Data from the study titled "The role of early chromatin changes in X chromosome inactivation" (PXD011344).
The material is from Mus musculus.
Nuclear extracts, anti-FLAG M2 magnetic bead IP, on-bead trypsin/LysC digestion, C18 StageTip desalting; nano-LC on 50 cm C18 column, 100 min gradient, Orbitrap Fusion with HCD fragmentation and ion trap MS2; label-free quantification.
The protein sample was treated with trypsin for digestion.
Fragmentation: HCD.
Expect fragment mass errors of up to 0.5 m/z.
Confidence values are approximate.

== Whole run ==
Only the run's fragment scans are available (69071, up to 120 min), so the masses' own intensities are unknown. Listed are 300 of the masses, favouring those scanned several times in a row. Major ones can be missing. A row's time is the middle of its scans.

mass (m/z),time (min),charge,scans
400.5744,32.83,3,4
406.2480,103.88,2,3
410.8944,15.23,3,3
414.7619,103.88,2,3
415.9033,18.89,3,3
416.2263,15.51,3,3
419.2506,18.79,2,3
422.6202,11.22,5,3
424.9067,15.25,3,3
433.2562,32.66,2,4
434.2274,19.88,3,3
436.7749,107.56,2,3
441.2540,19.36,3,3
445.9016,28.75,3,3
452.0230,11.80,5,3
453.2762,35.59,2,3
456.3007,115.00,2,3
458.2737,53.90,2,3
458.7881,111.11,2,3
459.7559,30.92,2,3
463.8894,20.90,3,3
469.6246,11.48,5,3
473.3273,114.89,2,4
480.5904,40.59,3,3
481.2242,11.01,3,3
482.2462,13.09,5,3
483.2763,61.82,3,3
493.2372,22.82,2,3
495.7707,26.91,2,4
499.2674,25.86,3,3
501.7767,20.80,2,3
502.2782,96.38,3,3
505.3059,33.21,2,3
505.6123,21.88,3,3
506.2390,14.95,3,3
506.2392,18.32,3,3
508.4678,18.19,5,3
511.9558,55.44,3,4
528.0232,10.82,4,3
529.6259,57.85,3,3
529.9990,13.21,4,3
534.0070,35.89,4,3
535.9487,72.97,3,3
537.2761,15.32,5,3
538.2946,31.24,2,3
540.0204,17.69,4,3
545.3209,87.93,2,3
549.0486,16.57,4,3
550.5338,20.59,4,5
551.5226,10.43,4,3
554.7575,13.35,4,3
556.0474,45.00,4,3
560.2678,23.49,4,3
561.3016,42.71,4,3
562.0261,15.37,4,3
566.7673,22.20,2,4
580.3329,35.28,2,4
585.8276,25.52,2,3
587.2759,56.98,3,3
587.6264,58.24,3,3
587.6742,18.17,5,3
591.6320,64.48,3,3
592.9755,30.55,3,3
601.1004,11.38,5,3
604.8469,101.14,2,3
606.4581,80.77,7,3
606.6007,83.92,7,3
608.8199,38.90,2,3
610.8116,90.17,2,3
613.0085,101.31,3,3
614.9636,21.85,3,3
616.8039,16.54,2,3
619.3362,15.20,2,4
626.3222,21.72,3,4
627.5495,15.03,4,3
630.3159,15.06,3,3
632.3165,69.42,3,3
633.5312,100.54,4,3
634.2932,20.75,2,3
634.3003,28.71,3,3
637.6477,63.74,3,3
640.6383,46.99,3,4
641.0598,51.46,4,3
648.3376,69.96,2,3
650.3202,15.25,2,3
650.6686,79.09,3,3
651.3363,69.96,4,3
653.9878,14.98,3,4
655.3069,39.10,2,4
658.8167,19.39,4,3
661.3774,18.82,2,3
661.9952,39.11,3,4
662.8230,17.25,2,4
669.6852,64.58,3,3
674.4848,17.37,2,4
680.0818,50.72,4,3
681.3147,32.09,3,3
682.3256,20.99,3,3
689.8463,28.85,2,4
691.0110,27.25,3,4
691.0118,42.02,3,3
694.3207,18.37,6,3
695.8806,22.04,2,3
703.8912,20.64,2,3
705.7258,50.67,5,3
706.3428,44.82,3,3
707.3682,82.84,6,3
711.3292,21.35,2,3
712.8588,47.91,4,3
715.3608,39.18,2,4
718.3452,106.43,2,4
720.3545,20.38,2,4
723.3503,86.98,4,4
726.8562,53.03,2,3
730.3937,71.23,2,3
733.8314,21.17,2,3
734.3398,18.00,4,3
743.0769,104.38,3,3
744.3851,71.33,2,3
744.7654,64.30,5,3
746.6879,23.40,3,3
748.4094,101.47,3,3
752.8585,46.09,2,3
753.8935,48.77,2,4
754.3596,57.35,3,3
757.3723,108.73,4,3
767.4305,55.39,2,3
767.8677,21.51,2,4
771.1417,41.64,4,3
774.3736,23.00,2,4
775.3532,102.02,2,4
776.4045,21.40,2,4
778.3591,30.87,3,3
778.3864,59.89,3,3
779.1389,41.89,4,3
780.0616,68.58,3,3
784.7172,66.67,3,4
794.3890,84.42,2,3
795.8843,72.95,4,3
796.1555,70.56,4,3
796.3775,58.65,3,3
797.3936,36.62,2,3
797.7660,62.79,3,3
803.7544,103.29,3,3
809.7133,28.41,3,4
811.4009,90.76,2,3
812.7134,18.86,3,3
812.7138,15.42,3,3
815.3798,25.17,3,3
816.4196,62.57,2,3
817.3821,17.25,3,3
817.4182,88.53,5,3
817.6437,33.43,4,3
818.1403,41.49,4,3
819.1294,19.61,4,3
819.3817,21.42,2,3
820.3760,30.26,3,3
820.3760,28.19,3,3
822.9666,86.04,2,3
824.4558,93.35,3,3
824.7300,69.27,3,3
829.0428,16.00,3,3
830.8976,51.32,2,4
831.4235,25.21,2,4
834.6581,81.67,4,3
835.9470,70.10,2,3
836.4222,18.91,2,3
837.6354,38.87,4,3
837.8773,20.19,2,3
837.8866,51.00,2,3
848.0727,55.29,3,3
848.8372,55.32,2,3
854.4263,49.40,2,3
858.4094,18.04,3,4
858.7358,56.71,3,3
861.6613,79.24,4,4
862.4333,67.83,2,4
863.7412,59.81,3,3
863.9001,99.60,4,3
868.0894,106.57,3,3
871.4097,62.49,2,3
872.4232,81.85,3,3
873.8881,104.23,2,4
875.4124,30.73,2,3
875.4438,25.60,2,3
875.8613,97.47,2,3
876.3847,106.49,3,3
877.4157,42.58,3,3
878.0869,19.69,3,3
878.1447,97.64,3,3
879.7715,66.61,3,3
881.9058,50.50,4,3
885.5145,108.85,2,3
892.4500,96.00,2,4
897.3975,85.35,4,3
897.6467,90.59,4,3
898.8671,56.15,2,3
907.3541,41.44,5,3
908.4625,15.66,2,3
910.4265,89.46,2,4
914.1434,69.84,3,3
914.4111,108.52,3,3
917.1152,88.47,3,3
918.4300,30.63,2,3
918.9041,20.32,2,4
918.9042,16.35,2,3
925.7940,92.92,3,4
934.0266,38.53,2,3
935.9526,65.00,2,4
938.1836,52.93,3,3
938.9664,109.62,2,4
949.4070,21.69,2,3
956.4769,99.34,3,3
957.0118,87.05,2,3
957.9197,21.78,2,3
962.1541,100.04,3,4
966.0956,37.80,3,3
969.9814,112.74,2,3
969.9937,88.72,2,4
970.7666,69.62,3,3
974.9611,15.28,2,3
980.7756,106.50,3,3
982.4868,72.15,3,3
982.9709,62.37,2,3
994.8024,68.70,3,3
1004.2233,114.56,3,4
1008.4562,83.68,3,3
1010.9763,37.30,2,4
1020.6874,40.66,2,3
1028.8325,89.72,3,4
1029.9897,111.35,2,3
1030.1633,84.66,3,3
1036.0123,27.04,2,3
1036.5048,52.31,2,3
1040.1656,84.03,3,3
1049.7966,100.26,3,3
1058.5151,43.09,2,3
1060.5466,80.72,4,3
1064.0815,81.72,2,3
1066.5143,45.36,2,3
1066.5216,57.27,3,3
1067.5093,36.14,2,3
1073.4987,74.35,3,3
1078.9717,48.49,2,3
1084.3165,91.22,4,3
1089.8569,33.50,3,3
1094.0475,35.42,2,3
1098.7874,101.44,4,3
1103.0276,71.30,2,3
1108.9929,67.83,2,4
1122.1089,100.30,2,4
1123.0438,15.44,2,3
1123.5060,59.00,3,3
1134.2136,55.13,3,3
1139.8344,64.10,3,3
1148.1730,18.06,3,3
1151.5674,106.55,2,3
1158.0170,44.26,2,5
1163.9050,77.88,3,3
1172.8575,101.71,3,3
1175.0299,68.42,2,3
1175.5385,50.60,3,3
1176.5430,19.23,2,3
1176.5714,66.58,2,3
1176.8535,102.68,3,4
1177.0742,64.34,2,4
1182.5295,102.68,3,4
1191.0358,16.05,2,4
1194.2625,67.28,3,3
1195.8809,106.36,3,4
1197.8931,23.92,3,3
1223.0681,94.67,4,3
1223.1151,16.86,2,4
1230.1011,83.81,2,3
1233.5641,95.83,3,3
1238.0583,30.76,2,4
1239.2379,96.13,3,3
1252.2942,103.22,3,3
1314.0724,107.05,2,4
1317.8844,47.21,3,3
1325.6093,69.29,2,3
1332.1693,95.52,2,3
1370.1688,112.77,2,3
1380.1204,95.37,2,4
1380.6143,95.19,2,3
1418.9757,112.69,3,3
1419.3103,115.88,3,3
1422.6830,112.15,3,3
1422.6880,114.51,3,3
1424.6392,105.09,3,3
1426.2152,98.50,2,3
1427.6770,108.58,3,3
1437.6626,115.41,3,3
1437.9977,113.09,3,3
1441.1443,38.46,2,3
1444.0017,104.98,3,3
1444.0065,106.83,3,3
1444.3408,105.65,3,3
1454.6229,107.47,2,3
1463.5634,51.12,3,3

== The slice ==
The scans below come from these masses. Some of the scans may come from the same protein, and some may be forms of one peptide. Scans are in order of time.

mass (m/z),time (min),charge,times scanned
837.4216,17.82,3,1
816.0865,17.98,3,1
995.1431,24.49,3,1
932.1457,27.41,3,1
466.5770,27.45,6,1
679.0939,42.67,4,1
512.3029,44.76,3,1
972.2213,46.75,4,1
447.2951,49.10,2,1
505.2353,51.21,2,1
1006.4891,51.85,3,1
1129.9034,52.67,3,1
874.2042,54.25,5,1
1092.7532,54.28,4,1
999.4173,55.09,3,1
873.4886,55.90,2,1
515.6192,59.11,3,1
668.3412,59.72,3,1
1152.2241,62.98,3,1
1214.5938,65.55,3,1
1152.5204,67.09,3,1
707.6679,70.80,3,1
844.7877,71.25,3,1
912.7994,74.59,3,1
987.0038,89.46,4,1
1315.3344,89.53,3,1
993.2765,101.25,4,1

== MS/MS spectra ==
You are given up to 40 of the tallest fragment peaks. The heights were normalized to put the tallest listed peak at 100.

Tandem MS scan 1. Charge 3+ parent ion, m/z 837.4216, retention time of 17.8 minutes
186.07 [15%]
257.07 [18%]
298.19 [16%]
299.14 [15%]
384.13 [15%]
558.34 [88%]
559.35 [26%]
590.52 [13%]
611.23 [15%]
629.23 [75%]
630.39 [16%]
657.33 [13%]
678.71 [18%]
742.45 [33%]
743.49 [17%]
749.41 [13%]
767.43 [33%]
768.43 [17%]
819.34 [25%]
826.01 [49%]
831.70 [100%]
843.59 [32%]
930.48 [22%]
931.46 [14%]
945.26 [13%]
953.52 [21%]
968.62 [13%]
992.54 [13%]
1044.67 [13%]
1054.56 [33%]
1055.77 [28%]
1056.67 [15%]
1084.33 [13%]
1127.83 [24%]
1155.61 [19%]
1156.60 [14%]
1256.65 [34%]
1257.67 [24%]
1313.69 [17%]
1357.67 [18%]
First choice: QGASGPSKAPQTSGPDNSTLAPSNLK
Probability correct: 0.90
Source protein: Zinc finger protein 217 (Zfp217, Q3U0X6)
Ions assigned: 558.34: y(5), 629.23: y(6), 742.45: y(7), 843.59: y(8), 930.48: y(9), 1044.67: y(10), 1256.65: y(12), 1313.69: y(13), 657.33: y(13)^2, 1084.33: y(22)^2, 1127.83: y(23)^2, 186.07: b(2), 257.07: b(3), 384.13: b(5)-17, 767.43: b(9)-17, 992.54: b(11)-17, 590.52: b(13)-18^2, 831.70: p-18^3, 559.35: y(5)+i, 630.39: y(6)+i, 743.49: y(7)+i, 768.43: b(9)-17+i, 931.46: y(9)+i, 1257.67: y(12)+i

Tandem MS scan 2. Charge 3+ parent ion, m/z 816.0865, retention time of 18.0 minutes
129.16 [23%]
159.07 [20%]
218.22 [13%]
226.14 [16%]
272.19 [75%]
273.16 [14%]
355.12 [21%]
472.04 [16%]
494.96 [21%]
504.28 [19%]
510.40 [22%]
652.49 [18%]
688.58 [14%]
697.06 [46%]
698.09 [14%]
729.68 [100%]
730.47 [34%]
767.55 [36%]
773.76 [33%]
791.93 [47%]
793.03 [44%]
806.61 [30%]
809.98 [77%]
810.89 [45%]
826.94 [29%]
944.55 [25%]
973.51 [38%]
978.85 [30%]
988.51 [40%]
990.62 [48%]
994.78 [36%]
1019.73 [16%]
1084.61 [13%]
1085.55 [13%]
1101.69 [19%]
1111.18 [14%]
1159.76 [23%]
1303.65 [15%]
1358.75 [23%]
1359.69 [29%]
First choice: KPAGYTPQVIQQFPSKGDHGYK
Probability correct: 0.60
Source protein: DENN domain-containing protein 2C (Dennd2c, Q6P9P8), if the peptide is right
Ions assigned: 504.28: y(4), 988.51: y(9), 494.96: y(9)^2, 1111.18: y(20)^2, 1159.76: y(21)^2, 773.76: y(21)^3, 226.14: b(2), 472.04: b(9)^2, 729.68: b(13)^2, 767.55: b(21)^3, 129.16: y(1)-18, 809.98: p-18^3

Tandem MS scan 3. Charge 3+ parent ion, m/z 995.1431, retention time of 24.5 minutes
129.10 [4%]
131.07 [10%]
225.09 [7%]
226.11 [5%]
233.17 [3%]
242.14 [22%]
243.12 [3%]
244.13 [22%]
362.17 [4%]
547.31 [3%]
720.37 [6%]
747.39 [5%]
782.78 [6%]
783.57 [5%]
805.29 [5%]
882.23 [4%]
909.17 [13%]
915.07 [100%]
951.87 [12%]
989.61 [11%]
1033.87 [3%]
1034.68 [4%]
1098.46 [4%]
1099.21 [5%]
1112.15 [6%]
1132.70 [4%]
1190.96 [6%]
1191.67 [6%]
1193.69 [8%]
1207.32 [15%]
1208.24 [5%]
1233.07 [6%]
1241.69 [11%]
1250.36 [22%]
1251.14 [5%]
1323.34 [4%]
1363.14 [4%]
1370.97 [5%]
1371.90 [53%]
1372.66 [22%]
First choice: LQPYTGKEAPSSKGETSGNESDAEYLPK
Probability correct: 0.90
Source protein: DENN domain-containing protein 2C (Dennd2c, Q6P9P8)
Ions assigned: 244.13: y(2), 720.37: y(6), 1033.87: y(20)^2, 1098.46: y(21)^2, 1190.96: y(23)^2, 1323.34: y(25)^2, 1371.90: y(26)^2, 915.07: y(26)^3, 242.14: b(2), 1132.70: b(22)^2, 129.10: y(1)-18, 225.09: b(2)-17, 951.87: y(27)-18^3 or y(27)-17^3, 1241.69: y(24)^2 or b(12)-18

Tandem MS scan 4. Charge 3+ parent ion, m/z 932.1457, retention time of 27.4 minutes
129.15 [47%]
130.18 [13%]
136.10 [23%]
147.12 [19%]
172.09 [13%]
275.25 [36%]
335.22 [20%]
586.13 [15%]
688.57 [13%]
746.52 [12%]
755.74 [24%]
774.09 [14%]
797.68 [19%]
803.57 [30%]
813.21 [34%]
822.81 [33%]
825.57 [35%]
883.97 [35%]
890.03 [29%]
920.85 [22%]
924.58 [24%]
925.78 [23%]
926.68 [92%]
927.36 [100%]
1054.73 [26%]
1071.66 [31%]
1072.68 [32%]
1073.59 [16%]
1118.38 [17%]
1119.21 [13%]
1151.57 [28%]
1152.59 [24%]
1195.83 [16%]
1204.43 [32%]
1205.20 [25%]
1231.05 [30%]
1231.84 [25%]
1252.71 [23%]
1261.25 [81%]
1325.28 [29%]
First choice: NGYGFINRNDTKEDVFVHQTAIKK
Probability correct: 0.99
Source protein: Y-box-binding protein 1 (Ybx1, P62960) (or a close relative)
Ions assigned: 147.12: y(1), 275.25: y(2), 688.57: y(6), 825.57: y(7), 924.58: y(8), 1071.66: y(9), 586.13: y(10)^2, 822.81: y(14)^2, 1231.05: y(21)^2, 172.09: b(2), 335.22: b(3), 1151.57: b(10), 1252.71: b(11), 755.74: b(13)^2, 813.21: b(14)^2, 1118.38: b(19)^2, 1204.43: b(21)^2, 129.15: y(1)-18, 746.52: b(13)-18^2, 136.10: imm. Y, 1152.59: b(10)+i

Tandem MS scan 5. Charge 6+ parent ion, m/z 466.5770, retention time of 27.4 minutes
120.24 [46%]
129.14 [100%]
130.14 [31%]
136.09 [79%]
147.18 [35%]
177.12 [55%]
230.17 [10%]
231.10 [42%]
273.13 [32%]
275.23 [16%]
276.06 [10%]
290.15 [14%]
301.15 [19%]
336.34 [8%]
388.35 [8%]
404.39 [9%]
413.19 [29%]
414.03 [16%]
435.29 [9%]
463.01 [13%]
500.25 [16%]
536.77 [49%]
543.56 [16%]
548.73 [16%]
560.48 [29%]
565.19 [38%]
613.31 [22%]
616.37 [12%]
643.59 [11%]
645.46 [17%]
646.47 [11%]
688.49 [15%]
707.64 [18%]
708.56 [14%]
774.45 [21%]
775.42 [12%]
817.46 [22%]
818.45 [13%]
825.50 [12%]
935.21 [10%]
The same neutral mass as scan 4, in a different charge state and at about the same time. Shared peaks include scan 4's y(1), y(2), y(6) and y(7).
First choice: NGYGFINRNDTKEDVFVHQTAIKK
Probability correct: 0.99
Source protein: Y-box-binding protein 1 (Ybx1, P62960) (or a close relative)
Ions assigned: 147.18: y(1), 275.23: y(2), 388.35: y(3), 230.17: y(4)^2, 560.48: y(5), 688.49: y(6), 825.50: y(7), 463.01: y(8)^2, 643.59: y(11)^2, 129.14: y(1)-18, 120.24: imm. F, 136.09: imm. Y

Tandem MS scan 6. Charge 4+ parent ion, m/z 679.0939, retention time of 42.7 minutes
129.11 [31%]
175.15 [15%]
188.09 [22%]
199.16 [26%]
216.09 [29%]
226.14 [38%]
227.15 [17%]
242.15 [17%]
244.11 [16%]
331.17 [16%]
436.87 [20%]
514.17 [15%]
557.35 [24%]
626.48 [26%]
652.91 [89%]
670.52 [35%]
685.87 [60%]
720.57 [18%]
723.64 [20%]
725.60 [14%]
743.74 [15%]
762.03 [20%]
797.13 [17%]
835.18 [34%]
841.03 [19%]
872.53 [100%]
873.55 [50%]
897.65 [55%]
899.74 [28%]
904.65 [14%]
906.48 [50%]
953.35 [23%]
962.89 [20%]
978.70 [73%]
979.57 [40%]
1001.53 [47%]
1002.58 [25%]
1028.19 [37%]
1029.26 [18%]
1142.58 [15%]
First choice: NTTNDLVSAETQSTPKPWEVRPSR
Probability correct: 0.99
Source protein: RecQ-mediated genome instability protein 1 (Rmi1, Q9D4G9)
Ions assigned: 175.15: y(1), 626.48: y(10)^2, 720.57: y(12)^2, 835.18: y(14)^2, 557.35: y(14)^3, 899.74: y(15)^2, 978.70: y(17)^2, 652.91: y(17)^3, 1028.19: y(18)^2, 685.87: y(18)^3, 723.64: y(19)^3, 1142.58: y(20)^2, 762.03: y(20)^3, 216.09: b(2), 244.11: y(2)-18, 199.16: b(2)-17, 188.09: a(2)

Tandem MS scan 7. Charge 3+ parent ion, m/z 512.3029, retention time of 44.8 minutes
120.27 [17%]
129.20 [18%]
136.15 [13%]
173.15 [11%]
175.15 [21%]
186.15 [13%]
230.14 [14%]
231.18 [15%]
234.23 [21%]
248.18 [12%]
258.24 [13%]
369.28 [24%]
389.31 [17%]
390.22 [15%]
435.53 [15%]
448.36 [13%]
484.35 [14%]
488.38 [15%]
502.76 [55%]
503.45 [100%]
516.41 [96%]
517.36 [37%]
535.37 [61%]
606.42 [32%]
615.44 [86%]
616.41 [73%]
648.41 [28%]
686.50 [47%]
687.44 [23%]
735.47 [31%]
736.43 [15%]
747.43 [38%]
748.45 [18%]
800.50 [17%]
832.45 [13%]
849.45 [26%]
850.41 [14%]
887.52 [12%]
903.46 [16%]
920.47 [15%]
First choice: RVIFVANSLSTLSK
Probability correct: 0.99
Source protein: DENN domain-containing protein 2C (Dennd2c, Q6P9P8)
Ions assigned: 234.23: y(2), 448.36: y(4), 535.37: y(5), 648.41: y(6), 735.47: y(7), 849.45: y(8), 920.47: y(9), 369.28: b(3), 516.41: b(4), 615.44: b(5), 686.50: b(6), 800.50: b(7), 887.52: b(8), 832.45: y(8)-17, 435.53: b(8)-18^2, 488.38: a(4), 120.27: imm. F, 517.36: b(4)+i, 687.44: b(6)+i, 736.43: y(7)+i, 850.41: y(8)+i

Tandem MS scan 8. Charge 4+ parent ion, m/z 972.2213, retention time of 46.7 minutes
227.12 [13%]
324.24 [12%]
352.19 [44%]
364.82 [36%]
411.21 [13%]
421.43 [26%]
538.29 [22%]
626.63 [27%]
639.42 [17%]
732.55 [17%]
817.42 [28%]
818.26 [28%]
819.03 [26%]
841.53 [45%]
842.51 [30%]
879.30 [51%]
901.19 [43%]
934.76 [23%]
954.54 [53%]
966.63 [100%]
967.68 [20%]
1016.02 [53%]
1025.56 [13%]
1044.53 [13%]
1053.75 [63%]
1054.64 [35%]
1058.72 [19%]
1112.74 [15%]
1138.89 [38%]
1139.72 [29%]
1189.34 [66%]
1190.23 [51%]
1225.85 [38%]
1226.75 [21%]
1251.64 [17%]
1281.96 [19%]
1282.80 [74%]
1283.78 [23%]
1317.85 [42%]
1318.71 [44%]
First choice: RSFSHLLPSPEPSPEGSYVGQHSQGLGGHYADSYLK picked at isotope +1
Probability correct: 0.55
Source protein: Ribonucleoprotein PTB-binding 1 (Raver1, Q9CW46), if the peptide is right
Ions assigned: 1112.74: y(21)^2, 1225.85: y(23)^2, 1317.85: y(25)^2, 954.54: y(27)^3, 364.82: b(6)^2, 841.53: b(7), 421.43: b(7)^2, 1025.56: b(9), 1251.64: b(11), 626.63: b(11)^2, 227.12: b(2)-17, 842.51: b(7)+i

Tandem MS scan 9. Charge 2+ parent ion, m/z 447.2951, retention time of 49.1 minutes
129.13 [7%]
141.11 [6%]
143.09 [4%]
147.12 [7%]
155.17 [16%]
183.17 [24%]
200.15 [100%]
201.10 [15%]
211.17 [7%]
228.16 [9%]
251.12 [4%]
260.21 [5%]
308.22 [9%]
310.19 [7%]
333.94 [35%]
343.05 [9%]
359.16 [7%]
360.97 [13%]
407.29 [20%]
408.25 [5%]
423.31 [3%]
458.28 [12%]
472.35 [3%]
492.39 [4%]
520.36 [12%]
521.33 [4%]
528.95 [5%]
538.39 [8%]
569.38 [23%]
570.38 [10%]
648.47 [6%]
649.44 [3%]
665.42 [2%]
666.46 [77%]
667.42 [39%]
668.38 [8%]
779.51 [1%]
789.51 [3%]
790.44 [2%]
First choice: NLPPLVLK
Probability correct: 0.99
Source protein: DENN domain-containing protein 2C (Dennd2c, Q6P9P8)
Ions assigned: 147.12: y(1), 260.21: y(2), 359.16: y(3), 472.35: y(4), 569.38: y(5), 666.46: y(6), 333.94: y(6)^2, 779.51: y(7), 228.16: b(2), 129.13: y(1)-18, 648.47: y(6)-18, 211.17: b(2)-17, 308.22: b(3)-17, 200.15: a(2), 570.38: y(5)+i, 667.42: y(6)+i

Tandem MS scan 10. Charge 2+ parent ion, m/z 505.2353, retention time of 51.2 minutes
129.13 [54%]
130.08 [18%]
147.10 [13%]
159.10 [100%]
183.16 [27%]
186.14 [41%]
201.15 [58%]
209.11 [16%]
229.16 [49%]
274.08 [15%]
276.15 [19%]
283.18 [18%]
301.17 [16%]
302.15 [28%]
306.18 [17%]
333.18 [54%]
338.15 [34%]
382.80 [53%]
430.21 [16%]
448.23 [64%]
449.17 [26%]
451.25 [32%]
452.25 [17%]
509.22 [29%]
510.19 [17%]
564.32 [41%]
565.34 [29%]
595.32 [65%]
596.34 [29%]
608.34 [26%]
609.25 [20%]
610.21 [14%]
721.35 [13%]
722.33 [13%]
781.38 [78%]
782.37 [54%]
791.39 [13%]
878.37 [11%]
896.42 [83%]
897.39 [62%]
First choice: unassigned

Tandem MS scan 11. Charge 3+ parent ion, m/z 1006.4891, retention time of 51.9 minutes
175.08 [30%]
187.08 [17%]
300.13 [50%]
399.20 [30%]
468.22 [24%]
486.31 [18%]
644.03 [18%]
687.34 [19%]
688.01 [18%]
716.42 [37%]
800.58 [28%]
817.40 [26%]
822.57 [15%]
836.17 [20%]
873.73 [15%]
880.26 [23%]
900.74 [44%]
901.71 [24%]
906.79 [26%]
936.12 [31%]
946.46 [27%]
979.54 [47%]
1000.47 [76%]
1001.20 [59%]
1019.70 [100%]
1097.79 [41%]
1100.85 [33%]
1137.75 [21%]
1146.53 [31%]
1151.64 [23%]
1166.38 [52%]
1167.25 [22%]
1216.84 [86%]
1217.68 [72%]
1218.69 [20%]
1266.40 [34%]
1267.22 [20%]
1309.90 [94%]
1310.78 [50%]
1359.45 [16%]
First choice: not identified

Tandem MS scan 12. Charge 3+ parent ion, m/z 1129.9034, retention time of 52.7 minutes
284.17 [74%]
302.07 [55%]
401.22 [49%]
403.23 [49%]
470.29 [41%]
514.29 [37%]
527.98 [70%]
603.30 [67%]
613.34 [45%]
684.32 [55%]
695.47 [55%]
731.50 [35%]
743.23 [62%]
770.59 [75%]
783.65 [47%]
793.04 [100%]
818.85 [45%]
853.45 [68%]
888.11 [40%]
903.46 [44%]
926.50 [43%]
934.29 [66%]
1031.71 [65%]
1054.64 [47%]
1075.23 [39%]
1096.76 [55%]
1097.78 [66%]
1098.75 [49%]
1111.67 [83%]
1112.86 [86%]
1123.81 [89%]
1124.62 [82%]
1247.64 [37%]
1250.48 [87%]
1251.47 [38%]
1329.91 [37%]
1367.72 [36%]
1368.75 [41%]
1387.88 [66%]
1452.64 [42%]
First choice: HSGTSPQASPALLTEEGSPTAPTDPILKPEETK picked at isotope +1
Probability correct: 0.90
Source protein: Serine/threonine-protein kinase LMTK2 (Lmtk2, Q3TYD6)
Ions assigned: 603.30: y(5), 731.50: y(6), 1054.64: y(9), 527.98: y(9)^2, 1367.72: y(12), 770.59: y(14)^2, 470.29: b(5), 284.17: b(6)^2, 695.47: b(7), 853.45: b(9), 1247.64: b(13), 1123.81: p-18^3

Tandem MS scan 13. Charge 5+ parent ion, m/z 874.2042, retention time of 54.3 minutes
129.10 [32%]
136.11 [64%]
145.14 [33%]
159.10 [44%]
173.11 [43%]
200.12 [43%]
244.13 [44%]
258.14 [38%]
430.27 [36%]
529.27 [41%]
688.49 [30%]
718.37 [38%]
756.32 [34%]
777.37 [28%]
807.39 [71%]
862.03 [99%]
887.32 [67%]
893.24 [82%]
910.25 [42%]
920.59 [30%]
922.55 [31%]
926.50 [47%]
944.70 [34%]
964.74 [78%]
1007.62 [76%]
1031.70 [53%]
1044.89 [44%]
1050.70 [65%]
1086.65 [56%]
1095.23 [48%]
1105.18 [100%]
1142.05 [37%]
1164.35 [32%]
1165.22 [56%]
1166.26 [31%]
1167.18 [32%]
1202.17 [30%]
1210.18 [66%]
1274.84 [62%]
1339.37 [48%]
First choice: TAAWVLNNGQYEEDVEETEQNQDEAKHAEKYEQEITK
Probability correct: 0.99
Source protein: RAS protein activator like 2 (Rasal2, E9PW37)
Ions assigned: 688.49: y(11)^2, 1095.23: y(18)^2, 1210.18: y(20)^2, 807.39: y(20)^3, 1274.84: y(21)^2, 1339.37: y(22)^2, 893.24: y(22)^3, 964.74: y(24)^3, 1007.62: y(25)^3, 1050.70: y(26)^3, 1105.18: y(27)^3, 173.11: b(2), 244.13: b(3), 430.27: b(4), 529.27: b(5), 756.32: b(7), 129.10: y(1)-18, 145.14: a(2), 920.59: y(23)-17^3 or y(23)-18^3, 136.11: imm. Y, 159.10: imm. W

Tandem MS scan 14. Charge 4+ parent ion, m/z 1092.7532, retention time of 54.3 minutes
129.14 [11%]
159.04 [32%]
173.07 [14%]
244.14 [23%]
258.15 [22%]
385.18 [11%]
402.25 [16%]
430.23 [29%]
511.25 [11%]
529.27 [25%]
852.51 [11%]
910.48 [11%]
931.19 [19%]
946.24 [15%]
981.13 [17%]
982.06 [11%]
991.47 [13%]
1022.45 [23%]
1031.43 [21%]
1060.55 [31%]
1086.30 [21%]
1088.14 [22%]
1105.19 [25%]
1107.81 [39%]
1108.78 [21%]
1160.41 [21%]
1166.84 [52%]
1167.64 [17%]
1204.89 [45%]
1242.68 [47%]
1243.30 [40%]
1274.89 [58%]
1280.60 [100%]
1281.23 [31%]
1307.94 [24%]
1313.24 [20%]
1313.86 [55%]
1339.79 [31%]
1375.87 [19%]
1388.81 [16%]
First choice: TAAWVLNNGQYEEDVEETEQNQDEAKHAEKYEQEITK picked at isotope +1
Probability correct: 0.70
Close rivals: TAAWVLNNGQYEEDVEETEQN[Deamidated]QDEAKHAEKYEQEITK (prob. 0.05); TAAWVLNNGQYEEDVEETEQNQ[Deamidated]DEAKHAEKYEQEITK (prob. 0.05)
Source protein: RAS protein activator like 2 (Rasal2, E9PW37), if the peptide is right
Ions assigned under the best match: 910.48: y(7), 1375.87: y(11), 1388.81: y(23)^2, 1166.84: y(29)^3, 1204.89: y(30)^3, 1242.68: y(31)^3, 1280.60: y(32)^3, 1313.24: y(33)^3, 173.07: b(2), 244.14: b(3), 430.23: b(4), 529.27: b(5), 129.14: y(1)-18, 1086.30: y(18)-18^2, 511.25: b(5)-18, 402.25: a(4), 852.51: b(8)-18 or y(14)^2, 1274.89: y(21)^2 or b(22)^2, 1088.14: p-18^4, 159.04: imm. W

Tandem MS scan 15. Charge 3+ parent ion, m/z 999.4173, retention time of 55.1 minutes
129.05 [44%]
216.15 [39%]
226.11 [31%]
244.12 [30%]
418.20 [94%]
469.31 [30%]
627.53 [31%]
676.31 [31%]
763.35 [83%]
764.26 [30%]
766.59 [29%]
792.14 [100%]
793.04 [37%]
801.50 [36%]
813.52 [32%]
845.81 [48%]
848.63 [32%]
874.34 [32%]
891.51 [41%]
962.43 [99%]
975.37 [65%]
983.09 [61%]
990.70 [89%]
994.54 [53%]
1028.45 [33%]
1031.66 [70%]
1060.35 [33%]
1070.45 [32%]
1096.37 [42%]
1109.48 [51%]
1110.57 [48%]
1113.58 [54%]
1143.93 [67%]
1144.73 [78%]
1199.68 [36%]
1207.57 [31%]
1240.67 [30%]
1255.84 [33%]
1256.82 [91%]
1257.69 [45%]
First choice: EGTQASEGYFSQSQEEEFAQSEEPCAK
Probability correct: 0.90
Source protein: Drebrin (Dbn1, Q9QXS6)
Ions assigned: 418.20: y(4), 676.31: y(6), 763.35: y(7), 891.51: y(8), 962.43: y(9), 1109.48: y(10), 1255.84: y(22)^2, 244.12: b(5)^2, 1070.45: b(10), 469.31: b(5)-18, 764.26: y(7)+i

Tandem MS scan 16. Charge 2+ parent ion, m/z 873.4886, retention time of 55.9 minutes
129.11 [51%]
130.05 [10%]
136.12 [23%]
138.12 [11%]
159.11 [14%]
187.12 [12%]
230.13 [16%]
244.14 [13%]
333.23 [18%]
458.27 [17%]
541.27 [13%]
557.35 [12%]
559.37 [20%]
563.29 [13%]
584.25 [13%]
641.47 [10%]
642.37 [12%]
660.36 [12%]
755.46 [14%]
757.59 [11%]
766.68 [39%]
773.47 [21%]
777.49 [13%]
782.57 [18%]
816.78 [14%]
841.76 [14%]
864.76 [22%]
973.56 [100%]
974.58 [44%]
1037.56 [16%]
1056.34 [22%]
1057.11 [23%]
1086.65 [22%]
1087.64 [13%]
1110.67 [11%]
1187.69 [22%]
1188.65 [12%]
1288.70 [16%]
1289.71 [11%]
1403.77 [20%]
First choice: ITKDTTLPVTLTEWK
Probability correct: 0.99
Source protein: DENN domain-containing protein 2C (Dennd2c, Q6P9P8)
Ions assigned: 333.23: y(2), 563.29: y(4), 777.49: y(6), 973.56: y(8), 1086.65: y(9), 1187.69: y(10), 1288.70: y(11), 1403.77: y(12), 766.68: y(13)^2, 458.27: b(4), 559.37: b(5), 660.36: b(6), 773.47: b(7), 129.11: y(1)-18, 757.59: y(13)-18^2, 541.27: b(5)-18, 642.37: b(6)-18, 755.46: b(7)-18, 187.12: a(2), 864.76: p-18^2, 159.11: imm. W, 974.58: y(8)+i, 1087.64: y(9)+i, 1188.65: y(10)+i, 1289.71: y(11)+i

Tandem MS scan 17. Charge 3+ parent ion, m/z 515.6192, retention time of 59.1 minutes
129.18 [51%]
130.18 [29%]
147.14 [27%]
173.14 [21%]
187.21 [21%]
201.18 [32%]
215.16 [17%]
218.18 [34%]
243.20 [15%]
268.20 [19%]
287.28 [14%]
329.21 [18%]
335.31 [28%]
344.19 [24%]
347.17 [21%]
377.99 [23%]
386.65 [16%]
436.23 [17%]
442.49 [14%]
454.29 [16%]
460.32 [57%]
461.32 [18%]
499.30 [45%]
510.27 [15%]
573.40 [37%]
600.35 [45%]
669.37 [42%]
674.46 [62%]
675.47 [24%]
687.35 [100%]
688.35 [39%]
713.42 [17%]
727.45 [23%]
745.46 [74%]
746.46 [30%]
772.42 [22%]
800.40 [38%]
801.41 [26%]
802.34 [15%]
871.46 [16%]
First choice: QRWESIATILEAK
Probability correct: 0.95
Source protein: Chromosome-associated kinesin KIF4 (Kif4, P33174)
Ions assigned: 147.14: y(1), 218.18: y(2), 347.17: y(3), 460.32: y(4), 573.40: y(5), 287.28: y(5)^2, 674.46: y(6), 745.46: y(7), 600.35: b(4), 687.35: b(5), 344.19: b(5)^2, 800.40: b(6), 871.46: b(7), 436.23: b(7)^2, 129.18: y(1)-18, 201.18: y(2)-17, 727.45: y(7)-18, 268.20: b(2)-17, 454.29: b(3)-17, 669.37: b(5)-18, 461.32: y(4)+i, 675.47: y(6)+i, 688.35: b(5)+i, 746.46: y(7)+i

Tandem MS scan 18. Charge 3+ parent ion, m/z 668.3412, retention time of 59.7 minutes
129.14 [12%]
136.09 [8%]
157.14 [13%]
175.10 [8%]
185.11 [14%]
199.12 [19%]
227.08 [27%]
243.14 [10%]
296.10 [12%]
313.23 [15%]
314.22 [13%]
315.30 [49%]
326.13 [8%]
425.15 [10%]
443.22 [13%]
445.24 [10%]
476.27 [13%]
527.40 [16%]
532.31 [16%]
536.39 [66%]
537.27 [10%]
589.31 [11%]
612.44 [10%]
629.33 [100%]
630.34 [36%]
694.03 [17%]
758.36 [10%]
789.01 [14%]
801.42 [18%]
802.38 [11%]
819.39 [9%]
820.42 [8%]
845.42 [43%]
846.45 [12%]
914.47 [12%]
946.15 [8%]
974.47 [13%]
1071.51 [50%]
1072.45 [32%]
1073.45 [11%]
First choice: ALQYLETIPESEPSGVNR
Probability correct: 0.99
Source protein: DENN domain-containing protein 2C (Dennd2c, Q6P9P8)
Ions assigned: 175.10: y(1), 445.24: y(4), 532.31: y(5), 629.33: y(6), 315.30: y(6)^2, 758.36: y(7), 845.42: y(8), 974.47: y(9), 1071.51: y(10), 536.39: y(10)^2, 185.11: b(2), 313.23: b(3), 476.27: b(4), 589.31: b(5), 819.39: b(7), 527.40: y(10)-18^2, 296.10: b(3)-17, 801.42: b(7)-18, 914.47: b(8)-18, 157.14: a(2) or y(1)-18, 136.09: imm. Y, 630.34: y(6)+i, 846.45: y(8)+i, 1072.45: y(10)+i

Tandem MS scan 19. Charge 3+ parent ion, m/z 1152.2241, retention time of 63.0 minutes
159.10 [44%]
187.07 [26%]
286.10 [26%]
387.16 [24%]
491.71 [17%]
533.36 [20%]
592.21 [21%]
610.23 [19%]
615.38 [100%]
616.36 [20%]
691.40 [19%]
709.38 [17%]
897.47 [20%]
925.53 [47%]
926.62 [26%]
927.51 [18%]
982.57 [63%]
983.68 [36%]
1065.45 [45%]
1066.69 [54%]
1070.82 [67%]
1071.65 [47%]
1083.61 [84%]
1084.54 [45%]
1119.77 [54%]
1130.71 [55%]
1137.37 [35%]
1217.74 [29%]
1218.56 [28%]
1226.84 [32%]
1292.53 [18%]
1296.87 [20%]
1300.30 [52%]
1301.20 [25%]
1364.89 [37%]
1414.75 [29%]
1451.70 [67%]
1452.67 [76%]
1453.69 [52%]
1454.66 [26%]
First choice: SVGD[Dehydrated]GETVEFDVVEGEKGAEAANVTGPGGVPVQGSK
Probability correct: 0.15
Close rivals: SVGDGE[Dehydrated]TVEFDVVEGEKGAEAANVTGPGGVPVQGSK (prob. 0.15); SVGDGET[Dehydrated]VEFDVVEGEKGAEAANVTGPGGVPVQGSK (prob. 0.10)
Source protein: Y-box-binding protein 1 (Ybx1, P62960), if the peptide is right
Ions assigned under the best match: 615.38: y(6), 925.53: y(10), 982.57: y(11), 491.71: y(11)^2, 1083.61: y(12), 592.21: y(13)^2, 1296.87: y(14), 1119.77: y(24)^2, 1226.84: y(26)^2, 1300.30: y(27)^2, 1364.89: y(28)^2, 187.07: b(2), 1137.37: b(23)^2, 610.23: b(7)-18, 709.38: b(8)-18, 159.10: a(2), 1217.74: y(26)-18^2 or b(12), 616.36: y(6)+i, 926.62: y(10)+i, 983.68: y(11)+i, 1084.54: y(12)+i

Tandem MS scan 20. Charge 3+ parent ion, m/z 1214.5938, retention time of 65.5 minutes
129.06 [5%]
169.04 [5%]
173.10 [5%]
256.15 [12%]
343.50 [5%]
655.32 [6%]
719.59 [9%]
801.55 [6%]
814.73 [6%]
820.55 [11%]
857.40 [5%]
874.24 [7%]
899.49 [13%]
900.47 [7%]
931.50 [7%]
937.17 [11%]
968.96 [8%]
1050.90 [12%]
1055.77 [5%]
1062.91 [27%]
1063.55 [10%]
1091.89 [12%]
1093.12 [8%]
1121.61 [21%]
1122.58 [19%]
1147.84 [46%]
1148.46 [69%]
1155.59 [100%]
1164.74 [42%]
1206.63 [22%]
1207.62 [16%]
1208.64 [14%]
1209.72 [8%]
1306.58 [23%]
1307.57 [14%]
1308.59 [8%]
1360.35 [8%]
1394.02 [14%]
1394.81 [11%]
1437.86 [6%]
First choice: SLPASPSQSPLSSNNSNGSVEYPVKVDGPWAQQGR picked at isotope +1
Probability correct: 0.35
Source protein: Zinc finger protein 217 (Zfp217, Q3U0X6), if the peptide is right
Ions assigned: 899.49: y(8), 1437.86: y(13), 1394.02: y(26)^2, 1062.91: y(30)^3, 1091.89: y(31)^3, 1147.84: y(33)^3, 173.10: a(2), 719.59: y(13)^2 or y(20)-18^3, 900.47: y(8)+i

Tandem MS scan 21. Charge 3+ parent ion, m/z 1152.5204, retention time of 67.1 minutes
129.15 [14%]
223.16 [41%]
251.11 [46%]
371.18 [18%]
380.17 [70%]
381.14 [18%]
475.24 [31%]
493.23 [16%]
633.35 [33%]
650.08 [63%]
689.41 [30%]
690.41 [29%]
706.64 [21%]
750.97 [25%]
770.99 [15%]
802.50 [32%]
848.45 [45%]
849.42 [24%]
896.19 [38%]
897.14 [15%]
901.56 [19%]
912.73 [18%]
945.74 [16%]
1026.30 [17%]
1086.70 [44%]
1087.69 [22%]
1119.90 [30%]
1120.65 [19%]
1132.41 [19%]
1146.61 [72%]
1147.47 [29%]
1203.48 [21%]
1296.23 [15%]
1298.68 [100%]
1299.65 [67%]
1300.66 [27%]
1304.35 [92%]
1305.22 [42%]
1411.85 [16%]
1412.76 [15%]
First choice: PTGDFDSKPSWADQVEEEGEDDKCVTSELLK picked at isotope +1
Probability correct: 0.55
Source protein: Eukaryotic translation initiation factor 3 subunit G (Eif3g, Q9Z1D1), if the peptide is right
Ions assigned: 1026.30: y(18)^2, 1304.35: y(23)^2, 1411.85: y(25)^2, 1119.90: y(30)^3, 371.18: b(4), 633.35: b(6), 848.45: b(8), 129.15: y(1)-18, 912.73: y(16)^2 or y(24)^3, 945.74: b(17)^2 or b(9), 1203.48: y(21)-18^2 or y(21)-17^2, 1146.61: p-18^3, 849.42: b(8)+i

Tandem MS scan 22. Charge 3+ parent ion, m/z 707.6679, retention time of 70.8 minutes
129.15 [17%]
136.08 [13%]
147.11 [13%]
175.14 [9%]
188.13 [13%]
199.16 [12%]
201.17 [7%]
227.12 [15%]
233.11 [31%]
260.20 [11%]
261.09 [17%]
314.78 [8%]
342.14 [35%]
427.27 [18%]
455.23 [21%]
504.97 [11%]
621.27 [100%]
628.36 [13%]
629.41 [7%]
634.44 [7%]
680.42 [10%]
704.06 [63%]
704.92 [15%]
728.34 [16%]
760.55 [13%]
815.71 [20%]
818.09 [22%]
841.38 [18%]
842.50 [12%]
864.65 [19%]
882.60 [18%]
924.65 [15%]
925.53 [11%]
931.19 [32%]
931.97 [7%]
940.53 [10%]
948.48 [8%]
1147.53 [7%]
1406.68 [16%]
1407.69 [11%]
First choice: MEPEDIPADDMKDFNIIK
Probability correct: 0.99
Source protein: Zinc finger and BTB domain-containing protein 1 (Zbtb1, Q91VL9)
Ions assigned: 147.11: y(1), 260.20: y(2), 634.44: y(5), 504.97: y(8)^2, 1406.68: y(12), 704.06: y(12)^2, 760.55: y(13)^2, 882.60: y(15)^2, 931.19: y(16)^2, 621.27: y(16)^3, 261.09: b(2), 129.15: y(1)-18, 233.11: a(2), 818.09: y(14)^2 or b(14)^2, 1407.69: y(12)+i

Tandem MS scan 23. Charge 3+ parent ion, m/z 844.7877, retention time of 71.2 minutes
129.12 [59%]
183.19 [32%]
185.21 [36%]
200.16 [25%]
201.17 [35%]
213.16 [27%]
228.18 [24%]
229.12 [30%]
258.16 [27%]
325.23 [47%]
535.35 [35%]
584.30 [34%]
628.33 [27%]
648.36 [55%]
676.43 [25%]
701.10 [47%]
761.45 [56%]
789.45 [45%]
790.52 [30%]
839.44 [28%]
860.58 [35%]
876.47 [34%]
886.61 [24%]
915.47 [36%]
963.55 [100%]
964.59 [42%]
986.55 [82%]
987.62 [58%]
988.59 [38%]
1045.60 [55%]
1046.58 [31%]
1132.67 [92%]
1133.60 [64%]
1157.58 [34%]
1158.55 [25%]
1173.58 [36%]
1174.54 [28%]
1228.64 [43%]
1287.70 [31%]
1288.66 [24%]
First choice: LYRNEISSPINISGQVILMEQK
Probability correct: 0.99
Source protein: Kinesin-like protein KIF20B (Kif20b, Q80WE4)
Ions assigned: 535.35: y(4), 648.36: y(5), 761.45: y(6), 860.58: y(7), 988.59: y(8), 1045.60: y(9), 1132.67: y(10), 676.43: b(5), 789.45: b(6), 876.47: b(7), 963.55: b(8), 1173.58: b(10), 1287.70: b(11), 701.10: b(12)^2, 886.61: b(16)^2, 129.12: y(1)-18, 258.16: y(2)-17, 964.59: b(8)+i, 1046.58: y(9)+i, 1133.60: y(10)+i, 1174.54: b(10)+i, 1288.66: b(11)+i

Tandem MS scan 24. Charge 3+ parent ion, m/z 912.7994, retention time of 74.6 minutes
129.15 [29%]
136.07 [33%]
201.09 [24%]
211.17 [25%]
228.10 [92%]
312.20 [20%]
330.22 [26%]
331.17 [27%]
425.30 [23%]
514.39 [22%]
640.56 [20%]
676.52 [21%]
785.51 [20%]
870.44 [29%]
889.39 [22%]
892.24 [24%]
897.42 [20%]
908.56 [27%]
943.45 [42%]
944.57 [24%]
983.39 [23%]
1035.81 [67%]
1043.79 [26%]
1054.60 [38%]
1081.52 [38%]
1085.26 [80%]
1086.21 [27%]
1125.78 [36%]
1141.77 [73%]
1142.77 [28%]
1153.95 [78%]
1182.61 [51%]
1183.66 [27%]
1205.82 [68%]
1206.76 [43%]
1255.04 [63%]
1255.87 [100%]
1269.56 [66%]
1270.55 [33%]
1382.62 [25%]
First choice: VQVQLVAEREQALSELSQDVTCYK
Probability correct: 0.90
Source protein: Kinesin-like protein KIF20B (Kif20b, Q80WE4)
Ions assigned: 514.39: y(4), 943.45: y(8), 1035.81: y(18)^2, 1085.26: y(19)^2, 1141.77: y(20)^2, 1205.82: y(21)^2, 1255.04: y(22)^2, 228.10: b(2), 676.52: b(12)^2, 897.42: b(16)^2, 129.15: y(1)-18, 211.17: b(2)-17, 136.07: imm. Y, 944.57: y(8)+i

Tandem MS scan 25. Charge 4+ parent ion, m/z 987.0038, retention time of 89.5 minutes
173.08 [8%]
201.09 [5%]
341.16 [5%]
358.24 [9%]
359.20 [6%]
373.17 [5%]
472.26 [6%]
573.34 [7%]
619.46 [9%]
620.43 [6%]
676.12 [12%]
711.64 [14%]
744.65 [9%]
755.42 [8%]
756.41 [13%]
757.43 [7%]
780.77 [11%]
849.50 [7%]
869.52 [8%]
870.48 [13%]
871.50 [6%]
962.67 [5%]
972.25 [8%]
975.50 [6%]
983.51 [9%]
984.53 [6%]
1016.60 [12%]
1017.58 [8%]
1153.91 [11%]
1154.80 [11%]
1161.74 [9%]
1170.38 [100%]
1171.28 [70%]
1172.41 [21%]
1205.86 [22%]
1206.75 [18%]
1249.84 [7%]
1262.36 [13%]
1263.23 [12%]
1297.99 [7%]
First choice: SIDGLSPDKPLNLALAPCNSTGREPDLSVLDSSYGITK picked at isotope +1
Probability correct: 0.50
Close rivals: SIDGLSPDKPLNLALAPCN[Deamidated]STGREPDLSVLDSSYGITK (prob. 0.20); SIDGLSPDKPLN[Deamidated]LALAPCNSTGREPDLSVLDSSYGITK (prob. 0.05)
Source protein: DENN domain-containing protein 2C (Dennd2c, Q6P9P8), if the peptide is right
Ions assigned under the best match: 755.42: y(7), 870.48: y(8), 983.51: y(9), 1170.38: y(22)^2, 780.77: y(22)^3, 1205.86: y(23)^2, 1262.36: y(24)^2, 1297.99: y(25)^2, 1153.91: y(33)^3, 201.09: b(2), 373.17: b(4), 573.34: b(6), 619.46: b(12)^2, 711.64: b(14)^2, 173.08: a(2), 676.12: b(13)^2 or y(19)^3, 871.50: y(8)+i, 984.53: y(9)+i

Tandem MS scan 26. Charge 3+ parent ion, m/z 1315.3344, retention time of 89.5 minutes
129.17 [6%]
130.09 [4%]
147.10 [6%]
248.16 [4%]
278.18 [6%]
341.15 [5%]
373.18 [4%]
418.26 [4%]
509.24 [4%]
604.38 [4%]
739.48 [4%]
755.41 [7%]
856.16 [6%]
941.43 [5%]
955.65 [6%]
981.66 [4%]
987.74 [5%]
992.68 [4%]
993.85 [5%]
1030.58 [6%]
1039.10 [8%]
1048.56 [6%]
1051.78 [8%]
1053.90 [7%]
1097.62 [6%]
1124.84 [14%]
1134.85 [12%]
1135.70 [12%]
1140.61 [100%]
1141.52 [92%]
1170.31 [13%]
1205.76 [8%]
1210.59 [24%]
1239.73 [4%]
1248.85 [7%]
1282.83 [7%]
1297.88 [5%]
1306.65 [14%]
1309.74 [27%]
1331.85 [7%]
First choice: SIDGLSPDKPLNLALAPCNSTGREPDLSVLDSSYGITK
Probability correct: 0.60
Source protein: DENN domain-containing protein 2C (Dennd2c, Q6P9P8), if the peptide is right
Ions assigned: 147.10: y(1), 248.16: y(2), 418.26: y(4), 755.41: y(7), 1282.83: y(12), 1170.31: y(22)^2, 1205.76: y(23)^2, 1297.88: y(25)^2, 941.43: y(27)^3, 1124.84: y(32)^3, 1210.59: y(35)^3, 1248.85: y(36)^3, 373.18: b(4), 1331.85: b(26)^2, 129.17: y(1)-18, 1309.74: p-18^3

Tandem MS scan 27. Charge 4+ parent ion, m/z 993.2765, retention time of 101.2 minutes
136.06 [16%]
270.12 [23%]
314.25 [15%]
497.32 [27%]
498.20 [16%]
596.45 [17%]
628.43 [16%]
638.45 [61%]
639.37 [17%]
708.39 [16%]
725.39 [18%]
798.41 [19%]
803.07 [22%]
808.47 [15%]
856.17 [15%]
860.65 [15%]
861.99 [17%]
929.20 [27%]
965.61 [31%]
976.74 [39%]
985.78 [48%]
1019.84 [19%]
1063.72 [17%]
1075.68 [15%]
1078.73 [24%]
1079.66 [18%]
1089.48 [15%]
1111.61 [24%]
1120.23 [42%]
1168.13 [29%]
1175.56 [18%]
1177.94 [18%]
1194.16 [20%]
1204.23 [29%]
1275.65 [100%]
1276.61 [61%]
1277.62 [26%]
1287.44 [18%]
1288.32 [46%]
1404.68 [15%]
First choice: QQVQQLQILLLQAHGGTLPGDINVEPSENLQSLMEK picked at isotope +1
Probability correct: 0.60
Source protein: Chromosome-associated kinesin KIF4 (Kif4, P33174), if the peptide is right
Ions assigned: 1275.65: y(11), 638.45: y(11)^2, 1404.68: y(12), 725.39: b(6), 929.20: b(17)^2, 985.78: b(18)^2, 708.39: b(6)-17, 1175.56: b(10)-17, 976.74: b(18)-18^2, 1120.23: b(21)^2 or y(31)^3, 1168.13: b(22)-17^2 or b(22)-18^2, 1276.61: y(11)+i

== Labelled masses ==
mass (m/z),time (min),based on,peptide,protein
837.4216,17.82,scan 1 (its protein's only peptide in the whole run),QGASGPSKAPQTSGPDNSTLAPSNLK,Zfp217 (rests on one peptide)
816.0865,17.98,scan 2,KPAGYTPQVIQQFPSKGDHGYK (uncertain),"Dennd2c, if the peptide is right"
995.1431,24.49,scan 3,LQPYTGKEAPSSKGETSGNESDAEYLPK,Dennd2c
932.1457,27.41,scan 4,NGYGFINRNDTKEDVFVHQTAIKK,Ybx1 (or a close relative)
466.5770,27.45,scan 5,NGYGFINRNDTKEDVFVHQTAIKK,Ybx1 (or a close relative)
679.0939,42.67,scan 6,NTTNDLVSAETQSTPKPWEVRPSR,Rmi1
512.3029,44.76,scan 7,RVIFVANSLSTLSK,Dennd2c
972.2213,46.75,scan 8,RSFSHLLPSPEPSPEGSYVGQHSQGLGGHYADSYLK picked at isotope +1 (uncertain),"Raver1, if the peptide is right"
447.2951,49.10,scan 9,NLPPLVLK,Dennd2c
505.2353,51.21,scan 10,unassigned,-
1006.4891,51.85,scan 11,unassigned,-
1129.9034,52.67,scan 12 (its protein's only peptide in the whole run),HSGTSPQASPALLTEEGSPTAPTDPILKPEETK picked at isotope +1,Lmtk2 (rests on one peptide)
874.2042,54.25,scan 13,TAAWVLNNGQYEEDVEETEQNQDEAKHAEKYEQEITK,Rasal2
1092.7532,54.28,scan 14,TAAWVLNNGQYEEDVEETEQNQDEAKHAEKYEQEITK picked at isotope +1 (uncertain),"Rasal2, if the peptide is right"
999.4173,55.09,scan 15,EGTQASEGYFSQSQEEEFAQSEEPCAK,Dbn1
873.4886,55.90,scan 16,ITKDTTLPVTLTEWK,Dennd2c
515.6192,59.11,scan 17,QRWESIATILEAK,Kif4
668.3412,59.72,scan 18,ALQYLETIPESEPSGVNR,Dennd2c
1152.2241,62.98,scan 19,SVGD[Dehydrated]GETVEFDVVEGEKGAEAANVTGPGGVPVQGSK (only a guess),"Ybx1, if the peptide is right"
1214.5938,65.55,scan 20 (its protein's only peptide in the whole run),SLPASPSQSPLSSNNSNGSVEYPVKVDGPWAQQGR picked at isotope +1 (only a guess),"Zfp217, if the peptide is right (rests on one peptide)"
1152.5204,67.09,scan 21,PTGDFDSKPSWADQVEEEGEDDKCVTSELLK picked at isotope +1 (uncertain),"Eif3g, if the peptide is right"
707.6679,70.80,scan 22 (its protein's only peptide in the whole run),MEPEDIPADDMKDFNIIK,Zbtb1 (rests on one peptide)
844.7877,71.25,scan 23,LYRNEISSPINISGQVILMEQK,Kif20b
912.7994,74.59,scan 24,VQVQLVAEREQALSELSQDVTCYK,Kif20b
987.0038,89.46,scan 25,SIDGLSPDKPLNLALAPCNSTGREPDLSVLDSSYGITK picked at isotope +1 (uncertain),"Dennd2c, if the peptide is right"
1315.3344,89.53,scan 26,SIDGLSPDKPLNLALAPCNSTGREPDLSVLDSSYGITK (uncertain),"Dennd2c, if the peptide is right"
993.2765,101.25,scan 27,QQVQQLQILLLQAHGGTLPGDINVEPSENLQSLMEK picked at isotope +1 (uncertain),"Kif4, if the peptide is right"

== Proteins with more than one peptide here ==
- Scans 3, 7, 9, 16 and 18: 5 peptides of DENN domain-containing protein 2C (Dennd2c, Q6P9P8). These scans cover residues 366-380, 394-401, 417-444, 679-692 and 882-899 of its 914 residues. Scans 2, 25 and 26 may belong here too.
- Scans 23 and 24: 2 peptides of Kinesin-like protein KIF20B (Kif20b, Q80WE4). These scans cover residues 1091-1114 and 1734-1755 of its 1774 residues.